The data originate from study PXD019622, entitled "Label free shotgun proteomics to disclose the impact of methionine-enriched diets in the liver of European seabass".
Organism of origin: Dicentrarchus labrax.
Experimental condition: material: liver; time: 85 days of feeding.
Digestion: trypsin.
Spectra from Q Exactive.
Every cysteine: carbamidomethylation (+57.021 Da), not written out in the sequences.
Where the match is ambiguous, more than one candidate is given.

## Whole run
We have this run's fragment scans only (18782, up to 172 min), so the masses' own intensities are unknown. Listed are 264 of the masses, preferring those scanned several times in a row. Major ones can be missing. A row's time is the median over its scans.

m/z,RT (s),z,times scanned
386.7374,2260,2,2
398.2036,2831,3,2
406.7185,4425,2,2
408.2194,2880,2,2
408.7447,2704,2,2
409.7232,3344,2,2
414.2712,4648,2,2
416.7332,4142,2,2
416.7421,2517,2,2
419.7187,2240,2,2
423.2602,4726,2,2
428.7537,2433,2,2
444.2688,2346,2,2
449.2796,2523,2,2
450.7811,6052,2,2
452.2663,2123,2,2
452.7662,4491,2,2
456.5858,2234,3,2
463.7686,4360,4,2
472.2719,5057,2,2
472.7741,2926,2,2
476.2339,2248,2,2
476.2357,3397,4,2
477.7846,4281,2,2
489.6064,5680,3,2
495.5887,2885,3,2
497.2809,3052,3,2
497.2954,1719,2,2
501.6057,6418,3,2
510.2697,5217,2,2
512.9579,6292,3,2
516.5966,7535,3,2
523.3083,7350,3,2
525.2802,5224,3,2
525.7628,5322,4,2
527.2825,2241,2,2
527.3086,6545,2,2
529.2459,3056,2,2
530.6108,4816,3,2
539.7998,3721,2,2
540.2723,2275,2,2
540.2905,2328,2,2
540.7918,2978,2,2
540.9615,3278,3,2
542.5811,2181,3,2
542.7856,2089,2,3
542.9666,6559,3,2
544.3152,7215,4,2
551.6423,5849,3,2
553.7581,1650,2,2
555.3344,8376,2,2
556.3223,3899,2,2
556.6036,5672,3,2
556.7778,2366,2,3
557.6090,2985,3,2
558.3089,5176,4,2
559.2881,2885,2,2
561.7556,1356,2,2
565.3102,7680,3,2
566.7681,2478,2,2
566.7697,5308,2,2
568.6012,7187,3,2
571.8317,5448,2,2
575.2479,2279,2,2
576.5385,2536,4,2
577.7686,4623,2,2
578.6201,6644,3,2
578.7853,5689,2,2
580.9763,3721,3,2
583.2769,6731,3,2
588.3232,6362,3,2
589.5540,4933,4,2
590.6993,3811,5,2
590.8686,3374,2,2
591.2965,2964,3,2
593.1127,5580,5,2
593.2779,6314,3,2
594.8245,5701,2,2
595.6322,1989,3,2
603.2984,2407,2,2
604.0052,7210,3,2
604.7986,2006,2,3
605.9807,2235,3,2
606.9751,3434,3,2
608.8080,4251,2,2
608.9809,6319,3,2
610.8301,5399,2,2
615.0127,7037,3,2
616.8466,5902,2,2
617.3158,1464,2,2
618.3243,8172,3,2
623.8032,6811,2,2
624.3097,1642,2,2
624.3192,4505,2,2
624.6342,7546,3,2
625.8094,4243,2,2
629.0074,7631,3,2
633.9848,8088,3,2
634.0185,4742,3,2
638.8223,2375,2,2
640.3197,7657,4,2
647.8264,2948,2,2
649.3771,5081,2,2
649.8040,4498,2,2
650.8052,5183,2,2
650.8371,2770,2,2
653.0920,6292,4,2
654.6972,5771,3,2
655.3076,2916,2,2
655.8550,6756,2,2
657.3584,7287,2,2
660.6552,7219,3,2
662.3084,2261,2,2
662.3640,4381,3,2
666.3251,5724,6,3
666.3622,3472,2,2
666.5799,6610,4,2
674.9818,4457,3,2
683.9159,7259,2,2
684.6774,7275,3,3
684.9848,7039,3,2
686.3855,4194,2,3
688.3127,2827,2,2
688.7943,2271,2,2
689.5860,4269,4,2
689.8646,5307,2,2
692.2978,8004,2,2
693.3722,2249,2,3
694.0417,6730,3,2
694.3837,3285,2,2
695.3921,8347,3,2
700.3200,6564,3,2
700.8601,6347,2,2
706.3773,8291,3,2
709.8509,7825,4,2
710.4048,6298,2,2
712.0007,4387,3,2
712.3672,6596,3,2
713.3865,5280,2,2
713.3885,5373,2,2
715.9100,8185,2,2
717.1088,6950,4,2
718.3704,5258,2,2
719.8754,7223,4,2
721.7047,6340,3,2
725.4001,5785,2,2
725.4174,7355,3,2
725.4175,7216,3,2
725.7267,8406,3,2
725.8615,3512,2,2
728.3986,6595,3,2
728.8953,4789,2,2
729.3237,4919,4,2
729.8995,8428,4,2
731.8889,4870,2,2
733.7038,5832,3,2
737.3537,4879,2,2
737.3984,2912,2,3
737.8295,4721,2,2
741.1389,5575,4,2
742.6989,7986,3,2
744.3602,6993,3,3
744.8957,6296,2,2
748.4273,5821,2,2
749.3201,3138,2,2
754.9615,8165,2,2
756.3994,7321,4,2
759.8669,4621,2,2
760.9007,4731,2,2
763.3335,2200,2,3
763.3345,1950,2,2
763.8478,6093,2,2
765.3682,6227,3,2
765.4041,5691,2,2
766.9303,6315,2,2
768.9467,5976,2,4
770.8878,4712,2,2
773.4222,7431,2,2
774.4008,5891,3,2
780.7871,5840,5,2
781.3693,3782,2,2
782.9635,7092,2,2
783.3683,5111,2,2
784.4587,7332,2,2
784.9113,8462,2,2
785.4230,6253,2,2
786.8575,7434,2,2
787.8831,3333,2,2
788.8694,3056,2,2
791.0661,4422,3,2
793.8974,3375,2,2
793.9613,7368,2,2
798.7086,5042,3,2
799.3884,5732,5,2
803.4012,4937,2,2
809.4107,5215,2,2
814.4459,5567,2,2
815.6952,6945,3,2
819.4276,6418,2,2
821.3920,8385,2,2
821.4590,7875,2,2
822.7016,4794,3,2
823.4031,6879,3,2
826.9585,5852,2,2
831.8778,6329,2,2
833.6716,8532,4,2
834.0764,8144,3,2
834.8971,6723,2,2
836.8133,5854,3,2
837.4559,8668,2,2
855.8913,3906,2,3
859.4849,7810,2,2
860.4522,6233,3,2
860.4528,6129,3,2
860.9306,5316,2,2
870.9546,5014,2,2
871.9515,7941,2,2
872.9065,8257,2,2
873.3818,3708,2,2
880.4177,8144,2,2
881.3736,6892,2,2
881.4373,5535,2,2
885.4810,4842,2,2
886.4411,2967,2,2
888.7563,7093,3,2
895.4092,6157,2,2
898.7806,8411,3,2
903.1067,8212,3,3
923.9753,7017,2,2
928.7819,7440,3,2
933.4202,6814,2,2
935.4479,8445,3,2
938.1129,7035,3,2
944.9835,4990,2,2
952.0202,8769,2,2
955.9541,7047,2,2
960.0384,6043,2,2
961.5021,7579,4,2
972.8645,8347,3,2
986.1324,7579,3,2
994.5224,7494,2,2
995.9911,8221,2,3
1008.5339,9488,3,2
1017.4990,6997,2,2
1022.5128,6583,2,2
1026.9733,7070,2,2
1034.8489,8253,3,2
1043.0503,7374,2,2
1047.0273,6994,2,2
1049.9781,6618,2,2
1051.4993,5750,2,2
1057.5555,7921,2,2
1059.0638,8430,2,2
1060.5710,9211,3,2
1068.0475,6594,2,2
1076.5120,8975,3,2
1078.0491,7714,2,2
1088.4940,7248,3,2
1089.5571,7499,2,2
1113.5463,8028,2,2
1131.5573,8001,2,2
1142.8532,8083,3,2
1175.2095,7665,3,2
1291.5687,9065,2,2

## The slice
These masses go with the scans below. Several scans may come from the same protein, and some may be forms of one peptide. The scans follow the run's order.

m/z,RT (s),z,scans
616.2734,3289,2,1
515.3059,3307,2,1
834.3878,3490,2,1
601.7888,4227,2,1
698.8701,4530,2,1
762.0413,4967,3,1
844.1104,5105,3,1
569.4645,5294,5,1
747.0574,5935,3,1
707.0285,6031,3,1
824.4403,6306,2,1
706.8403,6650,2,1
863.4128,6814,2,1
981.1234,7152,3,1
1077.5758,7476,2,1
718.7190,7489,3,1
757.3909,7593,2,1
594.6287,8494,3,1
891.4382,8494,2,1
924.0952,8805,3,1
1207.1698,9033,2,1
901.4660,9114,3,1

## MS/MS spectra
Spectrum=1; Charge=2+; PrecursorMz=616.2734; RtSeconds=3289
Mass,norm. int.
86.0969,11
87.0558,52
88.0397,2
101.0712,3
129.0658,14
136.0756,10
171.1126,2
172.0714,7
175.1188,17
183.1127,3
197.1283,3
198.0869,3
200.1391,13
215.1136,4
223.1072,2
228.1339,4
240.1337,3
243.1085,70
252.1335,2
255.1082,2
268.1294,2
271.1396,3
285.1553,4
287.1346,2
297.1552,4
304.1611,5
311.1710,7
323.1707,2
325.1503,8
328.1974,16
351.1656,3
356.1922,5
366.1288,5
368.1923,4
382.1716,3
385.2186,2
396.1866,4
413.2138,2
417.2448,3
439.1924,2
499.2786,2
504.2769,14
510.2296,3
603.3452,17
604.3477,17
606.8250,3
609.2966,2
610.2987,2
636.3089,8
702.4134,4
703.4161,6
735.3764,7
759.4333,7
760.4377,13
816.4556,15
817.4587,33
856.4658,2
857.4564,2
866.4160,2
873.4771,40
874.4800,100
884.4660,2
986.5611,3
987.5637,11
Matched peaks: 175.1188 = y1 +R, 636.3089 = y6, 735.3764 = y7 +V, 368.1923 = y7++, 866.4160 = y8 +M, 366.1288 = b3 +SDY, 88.0397 = immonium D, 136.0756 = immonium Y
Match: SDYMVGSYGPR
ID confidence: 30%
Competing matches: none of these - 70%
Source protein: Rho GDP-dissociation inhibitor 1 (A0A8P4G2K6), if the peptide is right

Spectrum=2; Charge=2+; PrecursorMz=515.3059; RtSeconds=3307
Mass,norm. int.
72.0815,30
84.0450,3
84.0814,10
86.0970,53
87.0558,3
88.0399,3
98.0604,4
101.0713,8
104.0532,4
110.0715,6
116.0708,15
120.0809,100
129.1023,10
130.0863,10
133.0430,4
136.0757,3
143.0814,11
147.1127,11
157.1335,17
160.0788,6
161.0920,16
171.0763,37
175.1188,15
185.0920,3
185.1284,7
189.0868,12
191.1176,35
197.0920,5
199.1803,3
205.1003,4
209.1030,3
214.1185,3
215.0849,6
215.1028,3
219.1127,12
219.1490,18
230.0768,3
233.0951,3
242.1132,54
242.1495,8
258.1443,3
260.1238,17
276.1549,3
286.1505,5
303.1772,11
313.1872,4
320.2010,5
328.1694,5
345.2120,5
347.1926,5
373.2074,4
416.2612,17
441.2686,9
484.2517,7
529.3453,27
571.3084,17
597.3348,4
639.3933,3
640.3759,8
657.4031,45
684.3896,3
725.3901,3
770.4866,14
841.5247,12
Matched peaks: 175.1188 = y1 +R, 303.1772 = y2 +Q, 416.2612 = y3 +I, 529.3453 = y4 +L, 657.4031 = y5 +Q, 770.4866 = y6 +I, 841.5247 = y7 +A, 189.0868 = b2 +ST, 260.1238 = b3 +A, 373.2074 = b4 +I, 286.1505 = y2-NH3, 640.3759 = y5-NH3, 171.0763 = b2-H2O, 242.1132 = b3-H2O, 161.0920 = a2, 345.2120 = a4, 157.1335 = int AI-CO, 185.1284 = int AI, 242.1495 = int IQ, 313.1872 = int AIQ, 84.0450 = immonium Q-NH3, 86.0970 = immonium L/I, 101.0713 = immonium Q
Match: STAIQLIQR
ID confidence: 99%
Source protein: Bile salt export pump (LOC127378842, A0A8C4HBF1)

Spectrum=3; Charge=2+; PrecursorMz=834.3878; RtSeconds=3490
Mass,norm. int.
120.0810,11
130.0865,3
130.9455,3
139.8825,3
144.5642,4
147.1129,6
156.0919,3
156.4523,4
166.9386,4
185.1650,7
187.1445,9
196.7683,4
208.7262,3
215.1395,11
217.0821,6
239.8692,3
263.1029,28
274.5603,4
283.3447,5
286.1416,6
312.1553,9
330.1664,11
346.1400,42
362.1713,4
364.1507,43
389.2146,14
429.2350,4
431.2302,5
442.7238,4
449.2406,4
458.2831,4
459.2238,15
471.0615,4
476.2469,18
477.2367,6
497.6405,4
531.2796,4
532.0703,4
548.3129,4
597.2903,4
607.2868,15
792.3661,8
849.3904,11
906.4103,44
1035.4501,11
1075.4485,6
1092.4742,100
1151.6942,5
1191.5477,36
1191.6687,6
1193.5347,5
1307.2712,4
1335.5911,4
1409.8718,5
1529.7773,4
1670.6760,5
Matched peaks: 147.1129 = y1 +K, 389.2146 = y4 +GGQ, 476.2469 = y5 +S, 607.2868 = y6 +M, 792.3661 = y8 +GQ, 849.3904 = y9 +G, 906.4103 = y10 +G, 1035.4501 = y11 +E, 1092.4742 = y12 +G, 1191.5477 = y13 +V, 263.1029 = b2 +FD, 364.1507 = b3 +T, 477.2367 = b4 +L, 130.0865 = y1-NH3, 1075.4485 = y12-NH3, 346.1400 = b3-H2O, 459.2238 = b4-H2O, 449.2406 = a4, 187.1445 = int TL-CO, 215.1395 = int TL, 217.0821 = int DT, 286.1416 = int VGE, 312.1553 = int DTL-H2O, 330.1664 = int DTL, 429.2350 = int DTLV, 120.0810 = immonium F
Match: FDTLVGEGGGQMSGGQK
ID confidence: 99%
Source protein: Bile salt export pump (LOC127378842, A0A8C4HBF1)

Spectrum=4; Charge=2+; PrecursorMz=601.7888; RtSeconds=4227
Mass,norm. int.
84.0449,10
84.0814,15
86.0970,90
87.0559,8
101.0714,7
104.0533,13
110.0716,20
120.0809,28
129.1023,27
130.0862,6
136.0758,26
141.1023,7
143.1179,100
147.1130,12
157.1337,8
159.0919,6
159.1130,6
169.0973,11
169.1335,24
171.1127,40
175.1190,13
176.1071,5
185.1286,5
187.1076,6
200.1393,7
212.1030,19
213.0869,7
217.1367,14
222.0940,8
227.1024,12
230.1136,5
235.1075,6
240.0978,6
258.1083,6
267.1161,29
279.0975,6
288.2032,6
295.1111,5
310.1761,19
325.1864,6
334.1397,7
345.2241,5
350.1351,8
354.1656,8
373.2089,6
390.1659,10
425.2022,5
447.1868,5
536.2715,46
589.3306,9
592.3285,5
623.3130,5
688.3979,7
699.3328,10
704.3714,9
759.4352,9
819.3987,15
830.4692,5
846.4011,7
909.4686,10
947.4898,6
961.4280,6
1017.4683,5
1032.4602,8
Matched peaks: 147.1130 = y1 +K, 310.1761 = y2 +Y, 536.2715 = y4 +PE, 699.3328 = y5 +Y, 846.4011 = y6 +F, 961.4280 = y7 +D, 1032.4602 = y8 +A, 171.1127 = b2 +AV, 129.1023 = y1-H2O, 130.0862 = y1-NH3, 143.1179 = a2, 334.1397 = int ADF, 390.1659 = int YPE, 84.0449 = immonium E-H2O, 84.0814 = immonium K-NH3, 120.0809 = immonium F, 136.0758 = immonium Y
Match: AVADFYPEYK
ID confidence: 99%
Source protein: V-type proton ATPase subunit (LOC127351305, A0A8C4HLS7)

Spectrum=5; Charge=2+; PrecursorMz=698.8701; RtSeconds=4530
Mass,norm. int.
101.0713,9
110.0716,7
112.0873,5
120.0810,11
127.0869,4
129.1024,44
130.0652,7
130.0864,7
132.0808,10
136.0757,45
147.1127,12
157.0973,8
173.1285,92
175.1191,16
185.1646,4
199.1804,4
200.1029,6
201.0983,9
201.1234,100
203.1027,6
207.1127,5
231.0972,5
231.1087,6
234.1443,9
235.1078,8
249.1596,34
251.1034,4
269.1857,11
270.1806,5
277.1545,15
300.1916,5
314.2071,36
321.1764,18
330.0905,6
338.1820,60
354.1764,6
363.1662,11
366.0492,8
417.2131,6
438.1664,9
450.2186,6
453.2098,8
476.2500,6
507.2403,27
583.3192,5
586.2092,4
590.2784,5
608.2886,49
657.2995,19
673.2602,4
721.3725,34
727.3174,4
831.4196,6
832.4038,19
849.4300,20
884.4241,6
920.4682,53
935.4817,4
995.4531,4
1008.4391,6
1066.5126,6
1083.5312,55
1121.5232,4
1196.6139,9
Matched peaks: 147.1127 = y1 +K, 234.1443 = y2 +S, 321.1764 = y3 +S, 450.2186 = y4 +E, 507.2403 = y5 +G, 608.2886 = y6 +T, 721.3725 = y7 +L, 849.4300 = y8 +Q, 920.4682 = y9 +A, 1083.5312 = y10 +Y, 1196.6139 = y11 +I, 201.1234 = b2 +SL, 314.2071 = b3 +I, 129.1024 = y1-H2O, 130.0864 = y1-NH3, 590.2784 = y6-H2O, 831.4196 = y8-H2O, 832.4038 = y8-NH3, 1066.5126 = y10-NH3, 173.1285 = a2, 200.1029 = int AQ, 207.1127 = int YA-CO, 235.1078 = int YA, 249.1596 = int IY-CO, 277.1545 = int IY, 363.1662 = int YAQ, 476.2500 = int IYAQ, 101.0713 = immonium Q, 136.0757 = immonium Y
Match: SLIYAQLTGESSK
ID confidence: 99%
Source protein: von Willebrand factor A domain-containing protein 5A (A0A8P4GGA4)

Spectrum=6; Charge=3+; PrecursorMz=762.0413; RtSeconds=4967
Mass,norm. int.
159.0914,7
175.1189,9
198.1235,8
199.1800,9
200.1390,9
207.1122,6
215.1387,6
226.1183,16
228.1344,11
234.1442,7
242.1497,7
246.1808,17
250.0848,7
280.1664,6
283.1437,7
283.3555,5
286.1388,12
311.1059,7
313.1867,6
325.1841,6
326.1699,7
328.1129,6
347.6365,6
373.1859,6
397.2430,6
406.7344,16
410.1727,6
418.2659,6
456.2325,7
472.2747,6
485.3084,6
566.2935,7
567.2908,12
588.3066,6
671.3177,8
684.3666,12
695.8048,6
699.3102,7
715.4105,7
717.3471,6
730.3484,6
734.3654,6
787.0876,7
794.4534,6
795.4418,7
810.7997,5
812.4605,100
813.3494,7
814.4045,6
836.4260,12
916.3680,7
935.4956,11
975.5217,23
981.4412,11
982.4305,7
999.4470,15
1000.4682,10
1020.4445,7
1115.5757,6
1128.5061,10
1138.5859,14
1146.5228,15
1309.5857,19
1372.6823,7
Matched peaks: 246.1808 = y2 +VK, 472.2747 = y4 +PE, 715.4105 = y6 +SR, 812.4605 = y7 +P, 406.7344 = y7++, 975.5217 = y8 +Y, 1138.5859 = y9 +Y, 1372.6823 = y11 +SF, 286.1388 = b3 +GDI, 699.3102 = b6 +EFH, 813.3494 = b7 +N, 999.4470 = b9 +VS, 1146.5228 = b10 +F, 1309.5857 = b11 +Y, 794.4534 = y7-H2O, 795.4418 = y7-NH3, 981.4412 = b9-H2O, 982.4305 = b9-NH3, 1128.5061 = b10-H2O, 671.3177 = a6, 326.1699 = int PEV, 567.2908 = int PSRPE
Match: GDIEFHNVSFYYPSRPEVK
ID confidence: 99%
Source protein: Bile salt export pump (LOC127378842, A0A8C4HBF1)

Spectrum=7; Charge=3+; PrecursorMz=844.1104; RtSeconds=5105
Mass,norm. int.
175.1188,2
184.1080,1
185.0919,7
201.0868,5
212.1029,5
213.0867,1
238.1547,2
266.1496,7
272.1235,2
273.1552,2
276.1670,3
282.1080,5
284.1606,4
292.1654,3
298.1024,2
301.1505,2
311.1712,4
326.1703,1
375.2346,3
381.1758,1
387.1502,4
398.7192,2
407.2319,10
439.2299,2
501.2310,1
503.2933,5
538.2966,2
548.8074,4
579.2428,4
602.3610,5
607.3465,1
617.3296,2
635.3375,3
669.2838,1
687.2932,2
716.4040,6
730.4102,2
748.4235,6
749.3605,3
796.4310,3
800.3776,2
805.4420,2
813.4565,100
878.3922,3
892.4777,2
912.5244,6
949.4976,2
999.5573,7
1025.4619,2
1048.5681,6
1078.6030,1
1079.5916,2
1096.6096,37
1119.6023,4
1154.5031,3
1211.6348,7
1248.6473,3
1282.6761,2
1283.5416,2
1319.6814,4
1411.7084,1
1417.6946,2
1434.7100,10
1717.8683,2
Matched peaks: 175.1188 = y1 +R, 276.1670 = y2 +T, 375.2346 = y3 +V, 503.2933 = y4 +Q, 602.3610 = y5 +V, 716.4040 = y6 +N, 813.4565 = y7 +P, 407.2319 = y7++, 912.5244 = y8 +V, 999.5573 = y9 +S, 1096.6096 = y10 +P, 548.8074 = y10++, 1211.6348 = y11 +D, 1282.6761 = y12 +A, 1411.7084 = y13 +E, 292.1654 = b2 +YK, 635.3375 = b5 +ETL, 748.4235 = b6 +L, 805.4420 = b7 +G, 892.4777 = b8 +S, 949.4976 = b9 +G, 1048.5681 = b10 +V, 1119.6023 = b11 +A, 1248.6473 = b12 +E, 1319.6814 = b13 +A, 1434.7100 = b14 +D, 1717.8683 = b17 +PSV, 796.4310 = y7-NH3, 398.7192 = y7-NH3++, 1078.6030 = y10-H2O, 1079.5916 = y10-NH3, 617.3296 = b5-H2O, 730.4102 = b6-H2O, 1417.6946 = b14-NH3, 607.3465 = a5, 184.1080 = int PN-CO, 185.0919 = int PS, 201.0868 = int AE, 212.1029 = int PN, 213.0867 = int DP, 266.1496 = int PSV-H2O, 272.1235 = int AEA, 284.1606 = int PSV, 301.1505 = int GSGV, 311.1712 = int VPN, 387.1502 = int AEAD, 439.2299 = int PNVQ, 538.2966 = int PNVQV
Match: YKETLLGSGVAEADPSVPNVQVTR
ID confidence: 99%
Source protein: Rho GDP-dissociation inhibitor 1 (A0A8P4G2K6)

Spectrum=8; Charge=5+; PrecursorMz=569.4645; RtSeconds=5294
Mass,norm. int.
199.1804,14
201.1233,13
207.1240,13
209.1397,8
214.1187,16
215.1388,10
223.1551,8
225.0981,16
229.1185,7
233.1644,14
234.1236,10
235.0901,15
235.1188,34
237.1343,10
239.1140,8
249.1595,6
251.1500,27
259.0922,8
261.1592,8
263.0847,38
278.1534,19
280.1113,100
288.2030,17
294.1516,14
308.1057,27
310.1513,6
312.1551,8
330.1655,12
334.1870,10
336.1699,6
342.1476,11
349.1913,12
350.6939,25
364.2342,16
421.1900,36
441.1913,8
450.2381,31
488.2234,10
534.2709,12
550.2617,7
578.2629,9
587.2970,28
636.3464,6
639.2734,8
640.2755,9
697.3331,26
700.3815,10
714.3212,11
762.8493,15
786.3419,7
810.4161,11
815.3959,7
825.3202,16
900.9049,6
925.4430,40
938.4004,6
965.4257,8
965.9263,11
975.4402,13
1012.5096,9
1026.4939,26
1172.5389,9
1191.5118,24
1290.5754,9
Matched peaks: 278.1534 = y2 +MK, 349.1913 = y3 +A, 450.2381 = y4 +T, 587.2970 = y5 +H, 294.1516 = y5++, 700.3815 = y6 +L, 350.6939 = y6++, 975.4402 = y8 +CD, 488.2234 = y8++, 1191.5118 = y10 +TD, 1290.5754 = y11 +V, 714.3212 = y12++ +H, 762.8493 = y13++ +P, 900.9049 = y15++ +EF, 965.4257 = y16++ +E, 308.1057 = b2 +CF, 421.1900 = b3 +L, 534.2709 = b4 +I, 336.1699 = b5++ +H, 1172.5389 = b10, 280.1113 = a2, 201.1233 = int VT, 207.1240 = int PH-CO, 209.1397 = int HV-CO, 223.1551 = int IH-CO, 225.0981 = int HS, 229.1185 = int VE, 233.1644 = int FL-CO, 235.1188 = int PH, 237.1343 = int HV, 239.1140 = int HT, 251.1500 = int IH, 259.0922 = int EE, 261.1592 = int FL, 310.1513 = int HTA, 334.1870 = int PHV, 364.2342 = int LIH, 441.1913 = int HTAM, 550.2617 = int PHVTD, 965.9263 = y16++ M+1
Match: CFLIHSGVEEFPHVTDCDLHTAMK
ID confidence: 99%
Source protein: allantoinase (zgc:103559, A0A8P4GI96)

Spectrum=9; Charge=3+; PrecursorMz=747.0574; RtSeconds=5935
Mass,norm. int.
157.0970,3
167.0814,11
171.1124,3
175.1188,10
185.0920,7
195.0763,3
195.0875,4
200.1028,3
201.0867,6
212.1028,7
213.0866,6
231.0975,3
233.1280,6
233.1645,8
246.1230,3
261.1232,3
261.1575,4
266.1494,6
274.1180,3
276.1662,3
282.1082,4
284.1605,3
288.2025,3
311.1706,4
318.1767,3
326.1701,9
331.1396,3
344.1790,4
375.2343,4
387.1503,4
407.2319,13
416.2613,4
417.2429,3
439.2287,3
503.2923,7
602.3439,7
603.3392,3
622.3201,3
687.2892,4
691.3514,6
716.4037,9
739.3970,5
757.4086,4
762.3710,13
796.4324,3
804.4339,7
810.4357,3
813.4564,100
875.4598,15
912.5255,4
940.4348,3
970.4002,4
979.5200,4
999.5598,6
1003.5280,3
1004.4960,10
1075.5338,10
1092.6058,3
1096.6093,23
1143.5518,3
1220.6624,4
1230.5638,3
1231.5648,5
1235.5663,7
Relative to scan 7, this peptide measures about 291.16 Da lighter. Shared peaks include scan 7's y3, y4, y6, y7, y7++, y8, y9 and y10. Moved by the same mass: scan 7's b5 to 344.1790 (b3 here), b10 to 757.4086 (b8 here), b14 to 1143.5518 (b12 here).
Matched peaks: 175.1188 = y1 +R, 276.1662 = y2 +T, 375.2343 = y3 +V, 503.2923 = y4 +Q, 716.4037 = y6 +NV, 813.4564 = y7 +P, 407.2319 = y7++, 912.5255 = y8 +V, 999.5598 = y9 +S, 1096.6093 = y10 +P, 231.0975 = b2 +ET, 344.1790 = b3 +L, 757.4086 = b8, 1143.5518 = b12, 796.4324 = y7-NH3, 213.0866 = b2-H2O, 326.1701 = b3-H2O, 739.3970 = b8-H2O, 810.4357 = b9-H2O, 157.0970 = int GV, 167.0814 = int PS-H2O, 171.1124 = int LG, 185.0920 = int PS, 201.0867 = int AE, 212.1028 = int PN, 266.1494 = int PSV-H2O, 284.1605 = int PSV, 311.1706 = int VPN, 387.1503 = int AEAD, 439.2287 = int PNVQ
Match: ETLLGSGVAEADPSVPNVQVTR
ID confidence: 99%
Source protein: Rho GDP-dissociation inhibitor 1 (A0A8P4G2K6)
Probably mixed in: GHPLGATGLAQCAELCWQLR, charge 3, m/z 746.70; its peaks: 195.0875 = b2, 288.2025 = y2, 416.2613 = y3, 602.3439 = y4, 691.3514 = b8, 762.3710 = y5, 804.4339 = b9, 875.4598 = y6, 1003.5280 = b11, 1004.4960 = y7, 1075.5338 = y8, 1235.5663 = y9

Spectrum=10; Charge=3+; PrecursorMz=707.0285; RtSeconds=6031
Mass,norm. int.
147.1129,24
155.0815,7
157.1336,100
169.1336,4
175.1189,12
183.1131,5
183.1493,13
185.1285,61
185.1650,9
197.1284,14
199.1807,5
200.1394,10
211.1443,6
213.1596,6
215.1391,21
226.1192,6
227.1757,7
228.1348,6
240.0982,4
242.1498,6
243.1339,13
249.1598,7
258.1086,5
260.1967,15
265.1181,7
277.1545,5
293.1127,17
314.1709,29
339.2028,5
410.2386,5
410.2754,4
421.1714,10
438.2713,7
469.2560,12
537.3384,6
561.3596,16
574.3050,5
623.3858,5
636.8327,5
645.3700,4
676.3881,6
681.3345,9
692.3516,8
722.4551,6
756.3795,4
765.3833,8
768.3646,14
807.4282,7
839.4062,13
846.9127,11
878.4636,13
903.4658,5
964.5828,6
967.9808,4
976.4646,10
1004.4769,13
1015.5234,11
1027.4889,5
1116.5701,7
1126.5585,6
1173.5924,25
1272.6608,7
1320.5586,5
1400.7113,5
Matched peaks: 147.1129 = y1 +K, 260.1967 = y2 +L, 561.3596 = y5 +STL, 676.3881 = y6 +D, 807.4282 = y7 +M, 878.4636 = y8 +A, 1015.5234 = y9 +H, 1116.5701 = y10 +T, 1173.5924 = y11 +G, 1272.6608 = y12 +V, 636.8327 = y12++, 1400.7113 = y13 +Q, 765.3833 = y14++ +E, 846.9127 = y15++ +Y, 903.4658 = y16++ +I, 967.9808 = y17++ +E, 185.1285 = b2 +AI, 314.1709 = b3 +E, 692.3516 = y13-NH3++, 756.3795 = y14-H2O++, 157.1336 = a2, 197.1284 = int TL-H2O, 199.1807 = int LL-CO, 200.1394 = int QV-CO, 215.1391 = int TL, 227.1757 = int LL, 228.1348 = int QV, 240.0982 = int EQ-H2O, 243.1339 = int IE, 249.1598 = int IY-CO, 258.1086 = int EQ, 265.1181 = int YE-CO, 277.1545 = int IY, 293.1127 = int YE, 421.1714 = int YEQ
Match: AIEIYEQVGTHAMDSTLLK
ID confidence: 99%
Source protein: N-ethylmaleimide-sensitive factor attachment protein, alpha b (A0A8P4KAY0)

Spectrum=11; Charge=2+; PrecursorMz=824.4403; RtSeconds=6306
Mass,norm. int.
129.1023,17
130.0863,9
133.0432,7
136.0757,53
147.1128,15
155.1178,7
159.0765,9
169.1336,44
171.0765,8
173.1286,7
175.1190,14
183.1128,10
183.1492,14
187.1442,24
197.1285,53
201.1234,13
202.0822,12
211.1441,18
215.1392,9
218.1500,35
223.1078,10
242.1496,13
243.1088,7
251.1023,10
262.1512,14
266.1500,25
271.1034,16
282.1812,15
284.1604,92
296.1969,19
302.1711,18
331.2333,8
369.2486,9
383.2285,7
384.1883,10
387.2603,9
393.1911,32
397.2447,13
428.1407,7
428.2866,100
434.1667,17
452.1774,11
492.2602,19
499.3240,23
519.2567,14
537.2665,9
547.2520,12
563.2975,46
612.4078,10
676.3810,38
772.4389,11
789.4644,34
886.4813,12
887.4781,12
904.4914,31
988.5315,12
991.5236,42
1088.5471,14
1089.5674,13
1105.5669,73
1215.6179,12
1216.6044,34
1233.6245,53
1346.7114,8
Matched peaks: 175.1190 = y1 +R, 262.1512 = y2 +S, 393.1911 = y3 +M, 492.2602 = y4 +V, 563.2975 = y5 +A, 676.3810 = y6 +I, 789.4644 = y7 +I, 904.4914 = y8 +D, 991.5236 = y9 +S, 1105.5669 = y10 +N, 1233.6245 = y11 +Q, 1346.7114 = y12 +I, 201.1234 = b2 +LS, 302.1711 = b3 +T, 772.4389 = y7-NH3, 886.4813 = y8-H2O, 1088.5471 = y10-NH3, 1215.6179 = y11-H2O, 1216.6044 = y11-NH3, 183.1128 = b2-H2O, 284.1604 = b3-H2O, 397.2447 = b4-H2O, 173.1286 = a2, 187.1442 = int TI-CO, 197.1285 = int TI-H2O, 202.0822 = int NS, 215.1392 = int TI, 242.1496 = int IQ, 243.1088 = int QN, 887.4781 = y8-H2O M+1
Match: LSTIQNSDIIAVMSR
ID confidence: 99%
Source protein: Bile salt export pump (LOC127378842, A0A8C4HBF1)

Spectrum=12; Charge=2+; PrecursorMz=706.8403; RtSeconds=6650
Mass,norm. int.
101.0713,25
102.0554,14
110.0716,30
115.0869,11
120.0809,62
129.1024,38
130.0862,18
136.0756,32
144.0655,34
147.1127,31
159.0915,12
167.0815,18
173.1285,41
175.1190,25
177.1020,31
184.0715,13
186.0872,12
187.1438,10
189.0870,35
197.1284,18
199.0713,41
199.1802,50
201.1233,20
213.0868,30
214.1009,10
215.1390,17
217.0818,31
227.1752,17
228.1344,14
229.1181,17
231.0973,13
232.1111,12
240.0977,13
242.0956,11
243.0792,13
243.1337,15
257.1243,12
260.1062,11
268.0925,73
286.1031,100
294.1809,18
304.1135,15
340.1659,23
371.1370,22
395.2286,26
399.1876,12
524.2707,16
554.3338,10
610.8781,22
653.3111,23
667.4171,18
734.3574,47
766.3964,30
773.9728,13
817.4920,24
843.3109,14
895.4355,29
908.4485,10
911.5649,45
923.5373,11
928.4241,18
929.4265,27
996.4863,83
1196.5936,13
Matched peaks: 147.1127 = y1 +K, 294.1809 = y2 +F, 395.2286 = y3 +T, 524.2707 = y4 +E, 653.3111 = y5 +E, 766.3964 = y6 +I, 895.4355 = y7 +E, 996.4863 = y8 +T, 1196.5936 = y10 +SI, 217.0818 = b2 +DT, 304.1135 = b3 +S, 129.1024 = y1-H2O, 130.0862 = y1-NH3, 199.0713 = b2-H2O, 286.1031 = b3-H2O, 399.1876 = b4-H2O, 189.0870 = a2, 102.0554 = immonium E, 120.0809 = immonium F
Match: DTSITEIEETFK
ID confidence: 99%
Source protein: V-type proton ATPase subunit F (drd4-rs, A0A8P4GKB4)

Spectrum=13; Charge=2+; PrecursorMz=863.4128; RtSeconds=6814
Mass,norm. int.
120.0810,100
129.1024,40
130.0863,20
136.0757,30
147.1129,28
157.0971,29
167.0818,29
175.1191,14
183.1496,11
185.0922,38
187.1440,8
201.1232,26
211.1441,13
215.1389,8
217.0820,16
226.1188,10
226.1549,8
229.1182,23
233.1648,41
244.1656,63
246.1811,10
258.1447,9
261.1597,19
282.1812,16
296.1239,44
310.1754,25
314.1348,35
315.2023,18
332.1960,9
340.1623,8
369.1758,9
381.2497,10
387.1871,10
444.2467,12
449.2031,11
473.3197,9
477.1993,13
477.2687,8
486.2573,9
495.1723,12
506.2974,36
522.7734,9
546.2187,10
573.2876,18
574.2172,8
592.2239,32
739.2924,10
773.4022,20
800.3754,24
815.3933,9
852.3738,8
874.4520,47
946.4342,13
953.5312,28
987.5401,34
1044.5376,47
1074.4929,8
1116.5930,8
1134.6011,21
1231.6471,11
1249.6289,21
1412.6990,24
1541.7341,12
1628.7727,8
Matched peaks: 147.1129 = y1 +K, 244.1656 = y2 +P, 315.2023 = y3 +A, 444.2467 = y4 +E, 573.2876 = y5 +E, 773.4022 = y7 +TV, 874.4520 = y8 +T, 987.5401 = y9 +L, 1134.6011 = y10 +F, 1249.6289 = y11 +D, 1412.6990 = y12 +Y, 1541.7341 = y13 +E, 1628.7727 = y14 +S, 185.0922 = b2 +PS, 314.1348 = b3 +E, 477.1993 = b4 +Y, 592.2239 = b5 +D, 739.2924 = b6 +F, 852.3738 = b7 +L, 129.1024 = y1-H2O, 130.0863 = y1-NH3, 226.1549 = y2-H2O, 1116.5930 = y10-H2O, 167.0818 = b2-H2O, 296.1239 = b3-H2O, 574.2172 = b5-H2O, 157.0971 = a2, 449.2031 = a4, 187.1440 = int LT-CO, 201.1232 = int TV, 215.1389 = int LT, 217.0820 = int SE, 229.1182 = int VE, 233.1648 = int FL-CO, 261.1597 = int FL, 495.1723 = int SEYD, 120.0810 = immonium F, 136.0757 = immonium Y
Match: PSEYDFLTTVEEAPK
ID confidence: 99%
Source protein: Rho GDP-dissociation inhibitor 1 (A0A8P4G2K6)

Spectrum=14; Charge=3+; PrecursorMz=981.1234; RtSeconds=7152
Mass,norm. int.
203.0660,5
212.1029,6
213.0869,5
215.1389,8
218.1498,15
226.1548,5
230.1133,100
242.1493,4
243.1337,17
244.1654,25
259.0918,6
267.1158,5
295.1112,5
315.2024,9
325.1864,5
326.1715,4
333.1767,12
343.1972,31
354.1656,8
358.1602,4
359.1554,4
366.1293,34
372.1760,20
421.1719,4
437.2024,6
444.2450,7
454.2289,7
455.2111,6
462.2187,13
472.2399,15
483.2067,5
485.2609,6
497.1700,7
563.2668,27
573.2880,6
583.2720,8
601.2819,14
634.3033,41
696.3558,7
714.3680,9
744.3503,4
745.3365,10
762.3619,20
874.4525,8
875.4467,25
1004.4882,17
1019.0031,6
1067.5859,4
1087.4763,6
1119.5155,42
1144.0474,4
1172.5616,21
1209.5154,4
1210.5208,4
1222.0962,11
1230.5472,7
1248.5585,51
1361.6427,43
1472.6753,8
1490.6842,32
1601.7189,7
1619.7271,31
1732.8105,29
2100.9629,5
Matched peaks: 244.1654 = y2 +PK, 315.2024 = y3 +A, 444.2450 = y4 +E, 573.2880 = y5 +E, 874.4525 = y8 +TTV, 203.0660 = b2 +SD, 366.1293 = b3 +Y, 497.1700 = b4 +M, 226.1548 = y2-H2O, 485.2609 = y9-H2O++, 762.3619 = y13-H2O++
Match: SDYMVGSYGPRPSEYDFLTTVEEAPK picked at isotope +3
ID confidence: 90%
Source protein: Rho GDP-dissociation inhibitor 1 (A0A8P4G2K6)

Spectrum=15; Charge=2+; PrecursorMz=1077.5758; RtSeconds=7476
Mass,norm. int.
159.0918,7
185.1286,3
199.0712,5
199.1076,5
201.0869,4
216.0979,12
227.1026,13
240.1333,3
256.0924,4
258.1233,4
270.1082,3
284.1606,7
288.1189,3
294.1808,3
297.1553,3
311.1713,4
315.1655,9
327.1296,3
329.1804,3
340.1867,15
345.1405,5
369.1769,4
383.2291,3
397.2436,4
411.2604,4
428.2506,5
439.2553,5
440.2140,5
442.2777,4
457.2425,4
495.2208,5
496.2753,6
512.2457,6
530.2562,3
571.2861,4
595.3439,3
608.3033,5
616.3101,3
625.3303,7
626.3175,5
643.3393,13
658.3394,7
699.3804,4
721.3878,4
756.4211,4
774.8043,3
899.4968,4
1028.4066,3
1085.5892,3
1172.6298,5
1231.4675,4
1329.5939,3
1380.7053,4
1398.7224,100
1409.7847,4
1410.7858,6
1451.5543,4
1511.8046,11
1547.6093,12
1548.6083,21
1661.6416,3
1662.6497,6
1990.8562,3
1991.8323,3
Matched peaks: 442.2777 = y4, 699.3804 = y7 +AGE, 899.4968 = y9 +SI, 1085.5892 = y11 +SV, 1172.6298 = y12 +S, 1398.7224 = y14 +PE, 1511.8046 = y15 +I, 216.0979 = b2 +SQ, 329.1804 = b3 +L, 530.2562 = b5 +SN, 643.3393 = b6 +L, 756.4211 = b7 +I, 1380.7053 = y14-H2O, 199.0712 = b2-NH3, 311.1713 = b3-H2O, 512.2457 = b5-H2O, 625.3303 = b6-H2O, 626.3175 = b6-NH3, 185.1286 = int IA, 199.1076 = int PE-CO, 227.1026 = int PE, 297.1553 = int LSN-H2O, 315.1655 = int LSN, 340.1867 = int IPE, 428.2506 = int LSNL
Match: SQLSNLIPESSVSIAGELGPR
ID confidence: 99%
Source protein: Bile salt export pump (LOC127378842, A0A8C4HBF1)

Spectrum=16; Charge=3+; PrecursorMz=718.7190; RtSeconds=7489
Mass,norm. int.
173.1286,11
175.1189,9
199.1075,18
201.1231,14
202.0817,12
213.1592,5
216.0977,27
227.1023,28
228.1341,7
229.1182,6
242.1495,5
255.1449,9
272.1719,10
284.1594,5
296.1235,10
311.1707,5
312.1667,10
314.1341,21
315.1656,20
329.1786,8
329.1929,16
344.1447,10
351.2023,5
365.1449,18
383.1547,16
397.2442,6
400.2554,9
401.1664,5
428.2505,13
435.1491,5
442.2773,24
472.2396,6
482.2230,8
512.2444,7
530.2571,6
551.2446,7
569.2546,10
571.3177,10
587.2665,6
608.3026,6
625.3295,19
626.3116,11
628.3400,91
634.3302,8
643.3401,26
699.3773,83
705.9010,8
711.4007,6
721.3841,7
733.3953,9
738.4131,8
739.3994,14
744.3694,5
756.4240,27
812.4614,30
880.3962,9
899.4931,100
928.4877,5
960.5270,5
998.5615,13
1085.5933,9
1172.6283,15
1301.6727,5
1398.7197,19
The same neutral mass as scan 15, in a different charge state and at about the same time. Recurring here: that scan's b6, b7, y4, y7, y9, y11, y12 and y14.
Matched peaks: 175.1189 = y1 +R, 272.1719 = y2 +P, 329.1929 = y3 +G, 442.2773 = y4 +L, 571.3177 = y5 +E, 628.3400 = y6 +G, 699.3773 = y7 +A, 812.4614 = y8 +I, 899.4931 = y9 +S, 998.5615 = y10 +V, 1085.5933 = y11 +S, 1172.6283 = y12 +S, 1301.6727 = y13 +E, 1398.7197 = y14 +P, 216.0977 = b2 +SQ, 329.1786 = b3 +L, 530.2571 = b5 +SN, 643.3401 = b6 +L, 756.4240 = b7 +I, 255.1449 = y2-NH3, 312.1667 = y3-NH3, 311.1707 = b3-H2O, 512.2444 = b5-H2O, 625.3295 = b6-H2O, 626.3116 = b6-NH3, 738.4131 = b7-H2O, 739.3994 = b7-NH3, 173.1286 = int LS-CO, 199.1075 = int PE-CO, 201.1231 = int LS, 202.0817 = int SN, 227.1023 = int PE, 228.1341 = int NL, 242.1495 = int QL, 296.1235 = int PES-H2O, 314.1341 = int PES, 315.1656 = int LSN, 401.1664 = int PESS, 428.2505 = int LSNL, 587.2665 = int PESSVS
Match: SQLSNLIPESSVSIAGELGPR
ID confidence: 99%
Source protein: Bile salt export pump (LOC127378842, A0A8C4HBF1)

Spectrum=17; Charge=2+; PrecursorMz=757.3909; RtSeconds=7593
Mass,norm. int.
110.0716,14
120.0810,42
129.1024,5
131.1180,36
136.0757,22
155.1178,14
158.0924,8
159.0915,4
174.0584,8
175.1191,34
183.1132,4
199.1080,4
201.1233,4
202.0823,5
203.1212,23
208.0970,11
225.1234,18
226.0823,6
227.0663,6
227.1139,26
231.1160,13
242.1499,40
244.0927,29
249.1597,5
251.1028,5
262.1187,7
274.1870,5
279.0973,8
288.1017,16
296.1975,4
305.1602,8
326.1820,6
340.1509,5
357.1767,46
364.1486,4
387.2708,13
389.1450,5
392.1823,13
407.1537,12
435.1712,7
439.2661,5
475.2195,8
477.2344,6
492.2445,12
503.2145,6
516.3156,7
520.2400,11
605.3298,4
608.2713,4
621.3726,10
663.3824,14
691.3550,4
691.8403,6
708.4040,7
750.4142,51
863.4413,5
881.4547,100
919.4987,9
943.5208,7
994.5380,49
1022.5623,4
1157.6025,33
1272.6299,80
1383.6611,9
Matched peaks: 175.1191 = y1 +R, 274.1870 = y2 +V, 387.2708 = y3 +L, 516.3156 = y4 +E, 663.3824 = y5 +F, 750.4142 = y6 +S, 881.4547 = y7 +M, 994.5380 = y8 +I, 1157.6025 = y9 +Y, 1272.6299 = y10 +D, 242.1499 = b2 +IQ, 357.1767 = b3 +D, 520.2400 = b4 +Y, 158.0924 = y1-NH3, 863.4413 = y7-H2O, 1383.6611 = y11-NH3, 691.8403 = y11-H2O++, 225.1234 = b2-NH3, 340.1509 = b3-NH3, 503.2145 = b4-NH3, 492.2445 = a4, 244.0927 = int QD, 251.1028 = int DY-CO, 279.0973 = int DY, 364.1486 = int SFE, 392.1823 = int DYI, 407.1537 = int QDY, 477.2344 = int SFEL, 120.0810 = immonium F, 136.0757 = immonium Y
Match: IQDYIMSFELVR
ID confidence: 99%
Source protein: Trifunctional enzyme subunit alpha, mitochondrial (A0A8C4H9J1)

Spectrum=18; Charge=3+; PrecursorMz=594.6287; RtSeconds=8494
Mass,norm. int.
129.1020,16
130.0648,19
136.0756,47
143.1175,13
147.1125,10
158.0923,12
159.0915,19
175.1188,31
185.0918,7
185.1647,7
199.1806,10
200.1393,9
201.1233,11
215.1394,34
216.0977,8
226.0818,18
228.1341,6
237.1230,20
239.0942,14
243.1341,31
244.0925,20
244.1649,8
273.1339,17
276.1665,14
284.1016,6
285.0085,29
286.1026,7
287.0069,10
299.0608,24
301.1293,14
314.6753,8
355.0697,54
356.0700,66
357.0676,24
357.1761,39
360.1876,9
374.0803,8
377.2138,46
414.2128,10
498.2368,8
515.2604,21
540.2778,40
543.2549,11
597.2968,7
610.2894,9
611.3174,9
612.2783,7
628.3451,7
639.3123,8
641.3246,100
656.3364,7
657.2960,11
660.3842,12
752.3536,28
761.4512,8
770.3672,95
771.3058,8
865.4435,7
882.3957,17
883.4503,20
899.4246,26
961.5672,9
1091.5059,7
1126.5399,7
Matched peaks: 175.1188 = y1 +R, 276.1665 = y2 +T, 377.2138 = y3 +T, 540.2778 = y4 +Y, 641.3246 = y5 +T, 770.3672 = y6 +E, 883.4503 = y7 +L, 1126.5399 = y9 +NE, 243.1341 = b2 +LE, 357.1761 = b3 +N, 543.2549 = b4 +W, 656.3364 = b5 +L, 899.4246 = b7 +NE, 158.0923 = y1-NH3, 360.1876 = y3-NH3, 752.3536 = y6-H2O, 865.4435 = y7-H2O, 498.2368 = y8-NH3++, 639.3123 = b5-NH3, 882.3957 = b7-NH3, 215.1394 = a2, 515.2604 = a4, 628.3451 = a5, 200.1393 = int LN-CO, 216.0977 = int EN-CO, 226.0818 = int EN-H2O, 228.1341 = int LN, 244.0925 = int EN, 273.1339 = int NW-CO, 301.1293 = int NW, 414.2128 = int NWL, 136.0756 = immonium Y, 159.0915 = immonium W
Match: LENWLNELETYTTR
ID confidence: 99%
Source protein: a variant or close relative of small monomeric GTPase (RAB18, E6ZI64)

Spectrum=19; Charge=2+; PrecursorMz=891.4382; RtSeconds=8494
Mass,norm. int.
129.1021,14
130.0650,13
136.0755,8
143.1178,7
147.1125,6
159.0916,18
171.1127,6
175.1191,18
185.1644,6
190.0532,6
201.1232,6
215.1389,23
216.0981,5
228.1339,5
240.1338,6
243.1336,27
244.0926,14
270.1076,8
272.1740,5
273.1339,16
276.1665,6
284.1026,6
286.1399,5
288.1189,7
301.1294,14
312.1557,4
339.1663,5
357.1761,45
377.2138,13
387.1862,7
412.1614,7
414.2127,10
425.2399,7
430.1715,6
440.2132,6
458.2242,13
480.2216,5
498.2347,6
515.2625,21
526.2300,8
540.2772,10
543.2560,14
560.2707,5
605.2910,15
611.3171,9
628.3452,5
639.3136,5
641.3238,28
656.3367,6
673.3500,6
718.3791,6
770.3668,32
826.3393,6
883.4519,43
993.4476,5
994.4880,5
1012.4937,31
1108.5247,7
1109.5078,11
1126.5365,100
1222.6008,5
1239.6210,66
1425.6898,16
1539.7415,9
The same neutral mass as scan 18, at another charge and at about the same time. Shared peaks include that scan's y1, y2, y3, y4, y5, y6, y7 and y9.
Matched peaks: 175.1191 = y1 +R, 276.1665 = y2 +T, 377.2138 = y3 +T, 540.2772 = y4 +Y, 641.3238 = y5 +T, 770.3668 = y6 +E, 883.4519 = y7 +L, 1126.5365 = y9 +NE, 1239.6210 = y10 +L, 1425.6898 = y11 +W, 1539.7415 = y12 +N, 243.1336 = b2 +LE, 357.1761 = b3 +N, 543.2560 = b4 +W, 656.3367 = b5 +L, 498.2347 = y8-NH3++, 1108.5247 = y9-H2O, 1109.5078 = y9-NH3, 1222.6008 = y10-NH3, 339.1663 = b3-H2O, 526.2300 = b4-NH3, 639.3136 = b5-NH3, 215.1389 = a2, 515.2625 = a4, 628.3452 = a5, 216.0981 = int EN-CO, 228.1339 = int LN, 244.0926 = int EN, 273.1339 = int NW-CO, 301.1294 = int NW, 412.1614 = int ENW-H2O, 414.2127 = int NWL, 430.1715 = int ENW, 136.0755 = immonium Y, 159.0916 = immonium W
Match: LENWLNELETYTTR
ID confidence: 99%
Source protein: a variant or close relative of small monomeric GTPase (RAB18, E6ZI64)

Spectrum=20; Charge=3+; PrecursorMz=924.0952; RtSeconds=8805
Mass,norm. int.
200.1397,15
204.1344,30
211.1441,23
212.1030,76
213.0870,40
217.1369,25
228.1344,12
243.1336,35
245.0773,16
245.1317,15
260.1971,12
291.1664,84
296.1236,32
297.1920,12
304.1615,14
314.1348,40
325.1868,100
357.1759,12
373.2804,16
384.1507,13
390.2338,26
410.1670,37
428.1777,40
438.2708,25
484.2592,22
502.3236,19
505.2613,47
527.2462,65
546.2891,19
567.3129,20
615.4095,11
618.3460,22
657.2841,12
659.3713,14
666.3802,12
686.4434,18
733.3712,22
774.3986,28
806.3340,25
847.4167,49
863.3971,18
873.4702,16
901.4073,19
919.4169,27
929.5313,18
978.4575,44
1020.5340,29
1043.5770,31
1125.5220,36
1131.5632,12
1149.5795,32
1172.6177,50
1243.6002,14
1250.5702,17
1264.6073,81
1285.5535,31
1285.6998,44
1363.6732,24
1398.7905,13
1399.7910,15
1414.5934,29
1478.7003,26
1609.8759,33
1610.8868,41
Matched peaks: 204.1344 = y2 +GK, 291.1664 = y3 +S, 390.2338 = y4 +V, 505.2613 = y5 +D, 618.3460 = y6 +I, 733.3712 = y7 +D, 847.4167 = y8 +N, 978.4575 = y9 +M, 1125.5220 = y10 +F, 1285.5535 = y11 +C, 1414.5934 = y12 +E, 245.1317 = b2 +LM, 806.3340 = b8, 919.4169 = b9 +L, 1243.6002 = b12 +PLN, 901.4073 = b9-H2O, 217.1369 = a2, 325.1868 = int PLN, 357.1759 = int NIE, 438.2708 = int LPLN, 567.3129 = int PLNIE
Match: LMSANSSDLPLNIECFMNDIDVSGK
ID confidence: 99%
Source protein: Heat shock protein 4a (hspa4a, A0A8C4EHN0)

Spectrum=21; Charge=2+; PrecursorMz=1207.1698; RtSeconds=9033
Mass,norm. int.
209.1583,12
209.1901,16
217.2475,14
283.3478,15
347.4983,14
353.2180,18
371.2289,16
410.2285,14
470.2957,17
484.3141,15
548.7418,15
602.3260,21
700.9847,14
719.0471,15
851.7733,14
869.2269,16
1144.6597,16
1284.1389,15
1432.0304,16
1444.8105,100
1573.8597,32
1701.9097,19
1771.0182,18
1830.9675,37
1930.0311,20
Matched peaks: 602.3260 = y5, 1444.8105 = y13, 1573.8597 = y14 +E, 1701.9097 = y15 +Q, 1830.9675 = y16 +E, 1930.0311 = y17 +V, 371.2289 = b4, 484.3141 = b5 +I, 353.2180 = b4-H2O
Match: SLIGIVEQEPVLFATTIAENIR
ID confidence: 90%
Source protein: Bile salt export pump (LOC127378842, A0A8C4HBF1)

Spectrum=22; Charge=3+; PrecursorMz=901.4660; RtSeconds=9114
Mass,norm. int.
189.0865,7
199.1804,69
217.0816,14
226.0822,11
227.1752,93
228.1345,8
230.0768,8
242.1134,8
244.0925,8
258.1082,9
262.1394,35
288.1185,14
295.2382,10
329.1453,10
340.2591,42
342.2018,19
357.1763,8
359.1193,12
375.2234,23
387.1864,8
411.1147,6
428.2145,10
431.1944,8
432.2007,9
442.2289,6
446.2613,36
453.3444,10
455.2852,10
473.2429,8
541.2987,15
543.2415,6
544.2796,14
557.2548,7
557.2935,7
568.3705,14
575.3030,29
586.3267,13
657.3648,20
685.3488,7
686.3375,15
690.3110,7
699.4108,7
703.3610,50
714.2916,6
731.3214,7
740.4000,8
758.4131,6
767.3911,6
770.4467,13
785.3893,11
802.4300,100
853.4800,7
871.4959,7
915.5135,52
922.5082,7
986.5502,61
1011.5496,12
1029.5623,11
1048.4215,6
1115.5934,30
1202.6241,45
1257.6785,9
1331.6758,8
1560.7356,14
Matched peaks: 262.1394 = y2 +DK, 375.2234 = y3 +L, 446.2613 = y4 +A, 575.3030 = y5 +E, 703.3610 = y6 +Q, 802.4300 = y7 +V, 915.5135 = y8 +I, 986.5502 = y9 +A, 1115.5934 = y10 +E, 1202.6241 = y11 +S, 1331.6758 = y12 +E, 1560.7356 = y14 +DN, 227.1752 = b2 +IL, 340.2591 = b3 +L, 453.3444 = b4 +L, 568.3705 = b5 +D, 699.4108 = b6 +M, 770.4467 = b7 +A, 871.4959 = b8 +T, 1029.5623 = b10 +SA, 1257.6785 = b12 +LD, 557.2935 = y5-H2O, 685.3488 = y6-H2O, 686.3375 = y6-NH3, 853.4800 = b8-H2O, 1011.5496 = b10-H2O, 199.1804 = a2, 189.0865 = int TS, 217.0816 = int ES, 226.0822 = int NE-H2O, 228.1345 = int VQ, 230.0768 = int DN, 244.0925 = int NE, 258.1082 = int QE, 288.1185 = int SEA, 329.1453 = int QEA, 342.2018 = int LLD, 357.1763 = int VQE, 359.1193 = int DNE, 387.1864 = int SALD, 428.2145 = int VQEA, 431.1944 = int LDMA, 442.2289 = int QEAL, 455.2852 = int LLLD, 473.2429 = int LLDM
Match: ILLLDMATSALDNESEAIVQEALDK
ID confidence: 99%
Source protein: Bile salt export pump (LOC127378842, A0A8C4HBF1)

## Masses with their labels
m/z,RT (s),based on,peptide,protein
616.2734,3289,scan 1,SDYMVGSYGPR (only a guess),"Rho GDP-dissociation inhibitor 1 (A0A8P4G2K6), if the peptide is right"
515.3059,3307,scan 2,STAIQLIQR,Bile salt export pump (A0A8C4HBF1)
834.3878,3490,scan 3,FDTLVGEGGGQMSGGQK,Bile salt export pump (A0A8C4HBF1)
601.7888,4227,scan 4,AVADFYPEYK,V-type proton ATPase subunit (A0A8C4HLS7)
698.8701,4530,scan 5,SLIYAQLTGESSK,von Willebrand factor A domain-containing protein 5A (A0A8P4GGA4)
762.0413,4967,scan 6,GDIEFHNVSFYYPSRPEVK,Bile salt export pump (A0A8C4HBF1)
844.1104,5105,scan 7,YKETLLGSGVAEADPSVPNVQVTR,Rho GDP-dissociation inhibitor 1 (A0A8P4G2K6)
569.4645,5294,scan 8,CFLIHSGVEEFPHVTDCDLHTAMK,allantoinase (A0A8P4GI96)
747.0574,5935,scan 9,ETLLGSGVAEADPSVPNVQVTR,Rho GDP-dissociation inhibitor 1 (A0A8P4G2K6)
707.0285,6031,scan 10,AIEIYEQVGTHAMDSTLLK,"N-ethylmaleimide-sensitive factor attachment protein, alpha b (A0A8P4KAY0)"
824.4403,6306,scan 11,LSTIQNSDIIAVMSR,Bile salt export pump (A0A8C4HBF1)
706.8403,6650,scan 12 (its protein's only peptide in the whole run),DTSITEIEETFK,drd4-rs (rests on one peptide)
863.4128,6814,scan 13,PSEYDFLTTVEEAPK,Rho GDP-dissociation inhibitor 1 (A0A8P4G2K6)
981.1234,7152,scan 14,SDYMVGSYGPRPSEYDFLTTVEEAPK picked at isotope +3,Rho GDP-dissociation inhibitor 1 (A0A8P4G2K6)
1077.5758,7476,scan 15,SQLSNLIPESSVSIAGELGPR,Bile salt export pump (A0A8C4HBF1)
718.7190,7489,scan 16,SQLSNLIPESSVSIAGELGPR,Bile salt export pump (A0A8C4HBF1)
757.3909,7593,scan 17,IQDYIMSFELVR,"Trifunctional enzyme subunit alpha, mitochondrial (A0A8C4H9J1)"
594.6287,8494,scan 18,LENWLNELETYTTR,a variant or close relative of RAB18
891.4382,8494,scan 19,LENWLNELETYTTR,a variant or close relative of RAB18
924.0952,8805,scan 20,LMSANSSDLPLNIECFMNDIDVSGK,hspa4a
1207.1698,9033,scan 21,SLIGIVEQEPVLFATTIAENIR,Bile salt export pump (A0A8C4HBF1)
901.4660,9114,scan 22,ILLLDMATSALDNESEAIVQEALDK,Bile salt export pump (A0A8C4HBF1)

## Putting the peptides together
- Scans 2, 3, 6, 11, 15, 16, 21 and 22: 7 peptides of Bile salt export pump (LOC127378842, A0A8C4HBF1). These scans cover residues 451-469, 495-503, 529-550, 581-597, 612-636, 736-756 and 1320-1334 of its 1364 residues.
- Scans 7, 9, 13 and 14: 4 peptides of Rho GDP-dissociation inhibitor 1 (A0A8P4G2K6). These scans cover residues 93-116 and 184-209 of its 246 residues. Scan 1 may belong here too.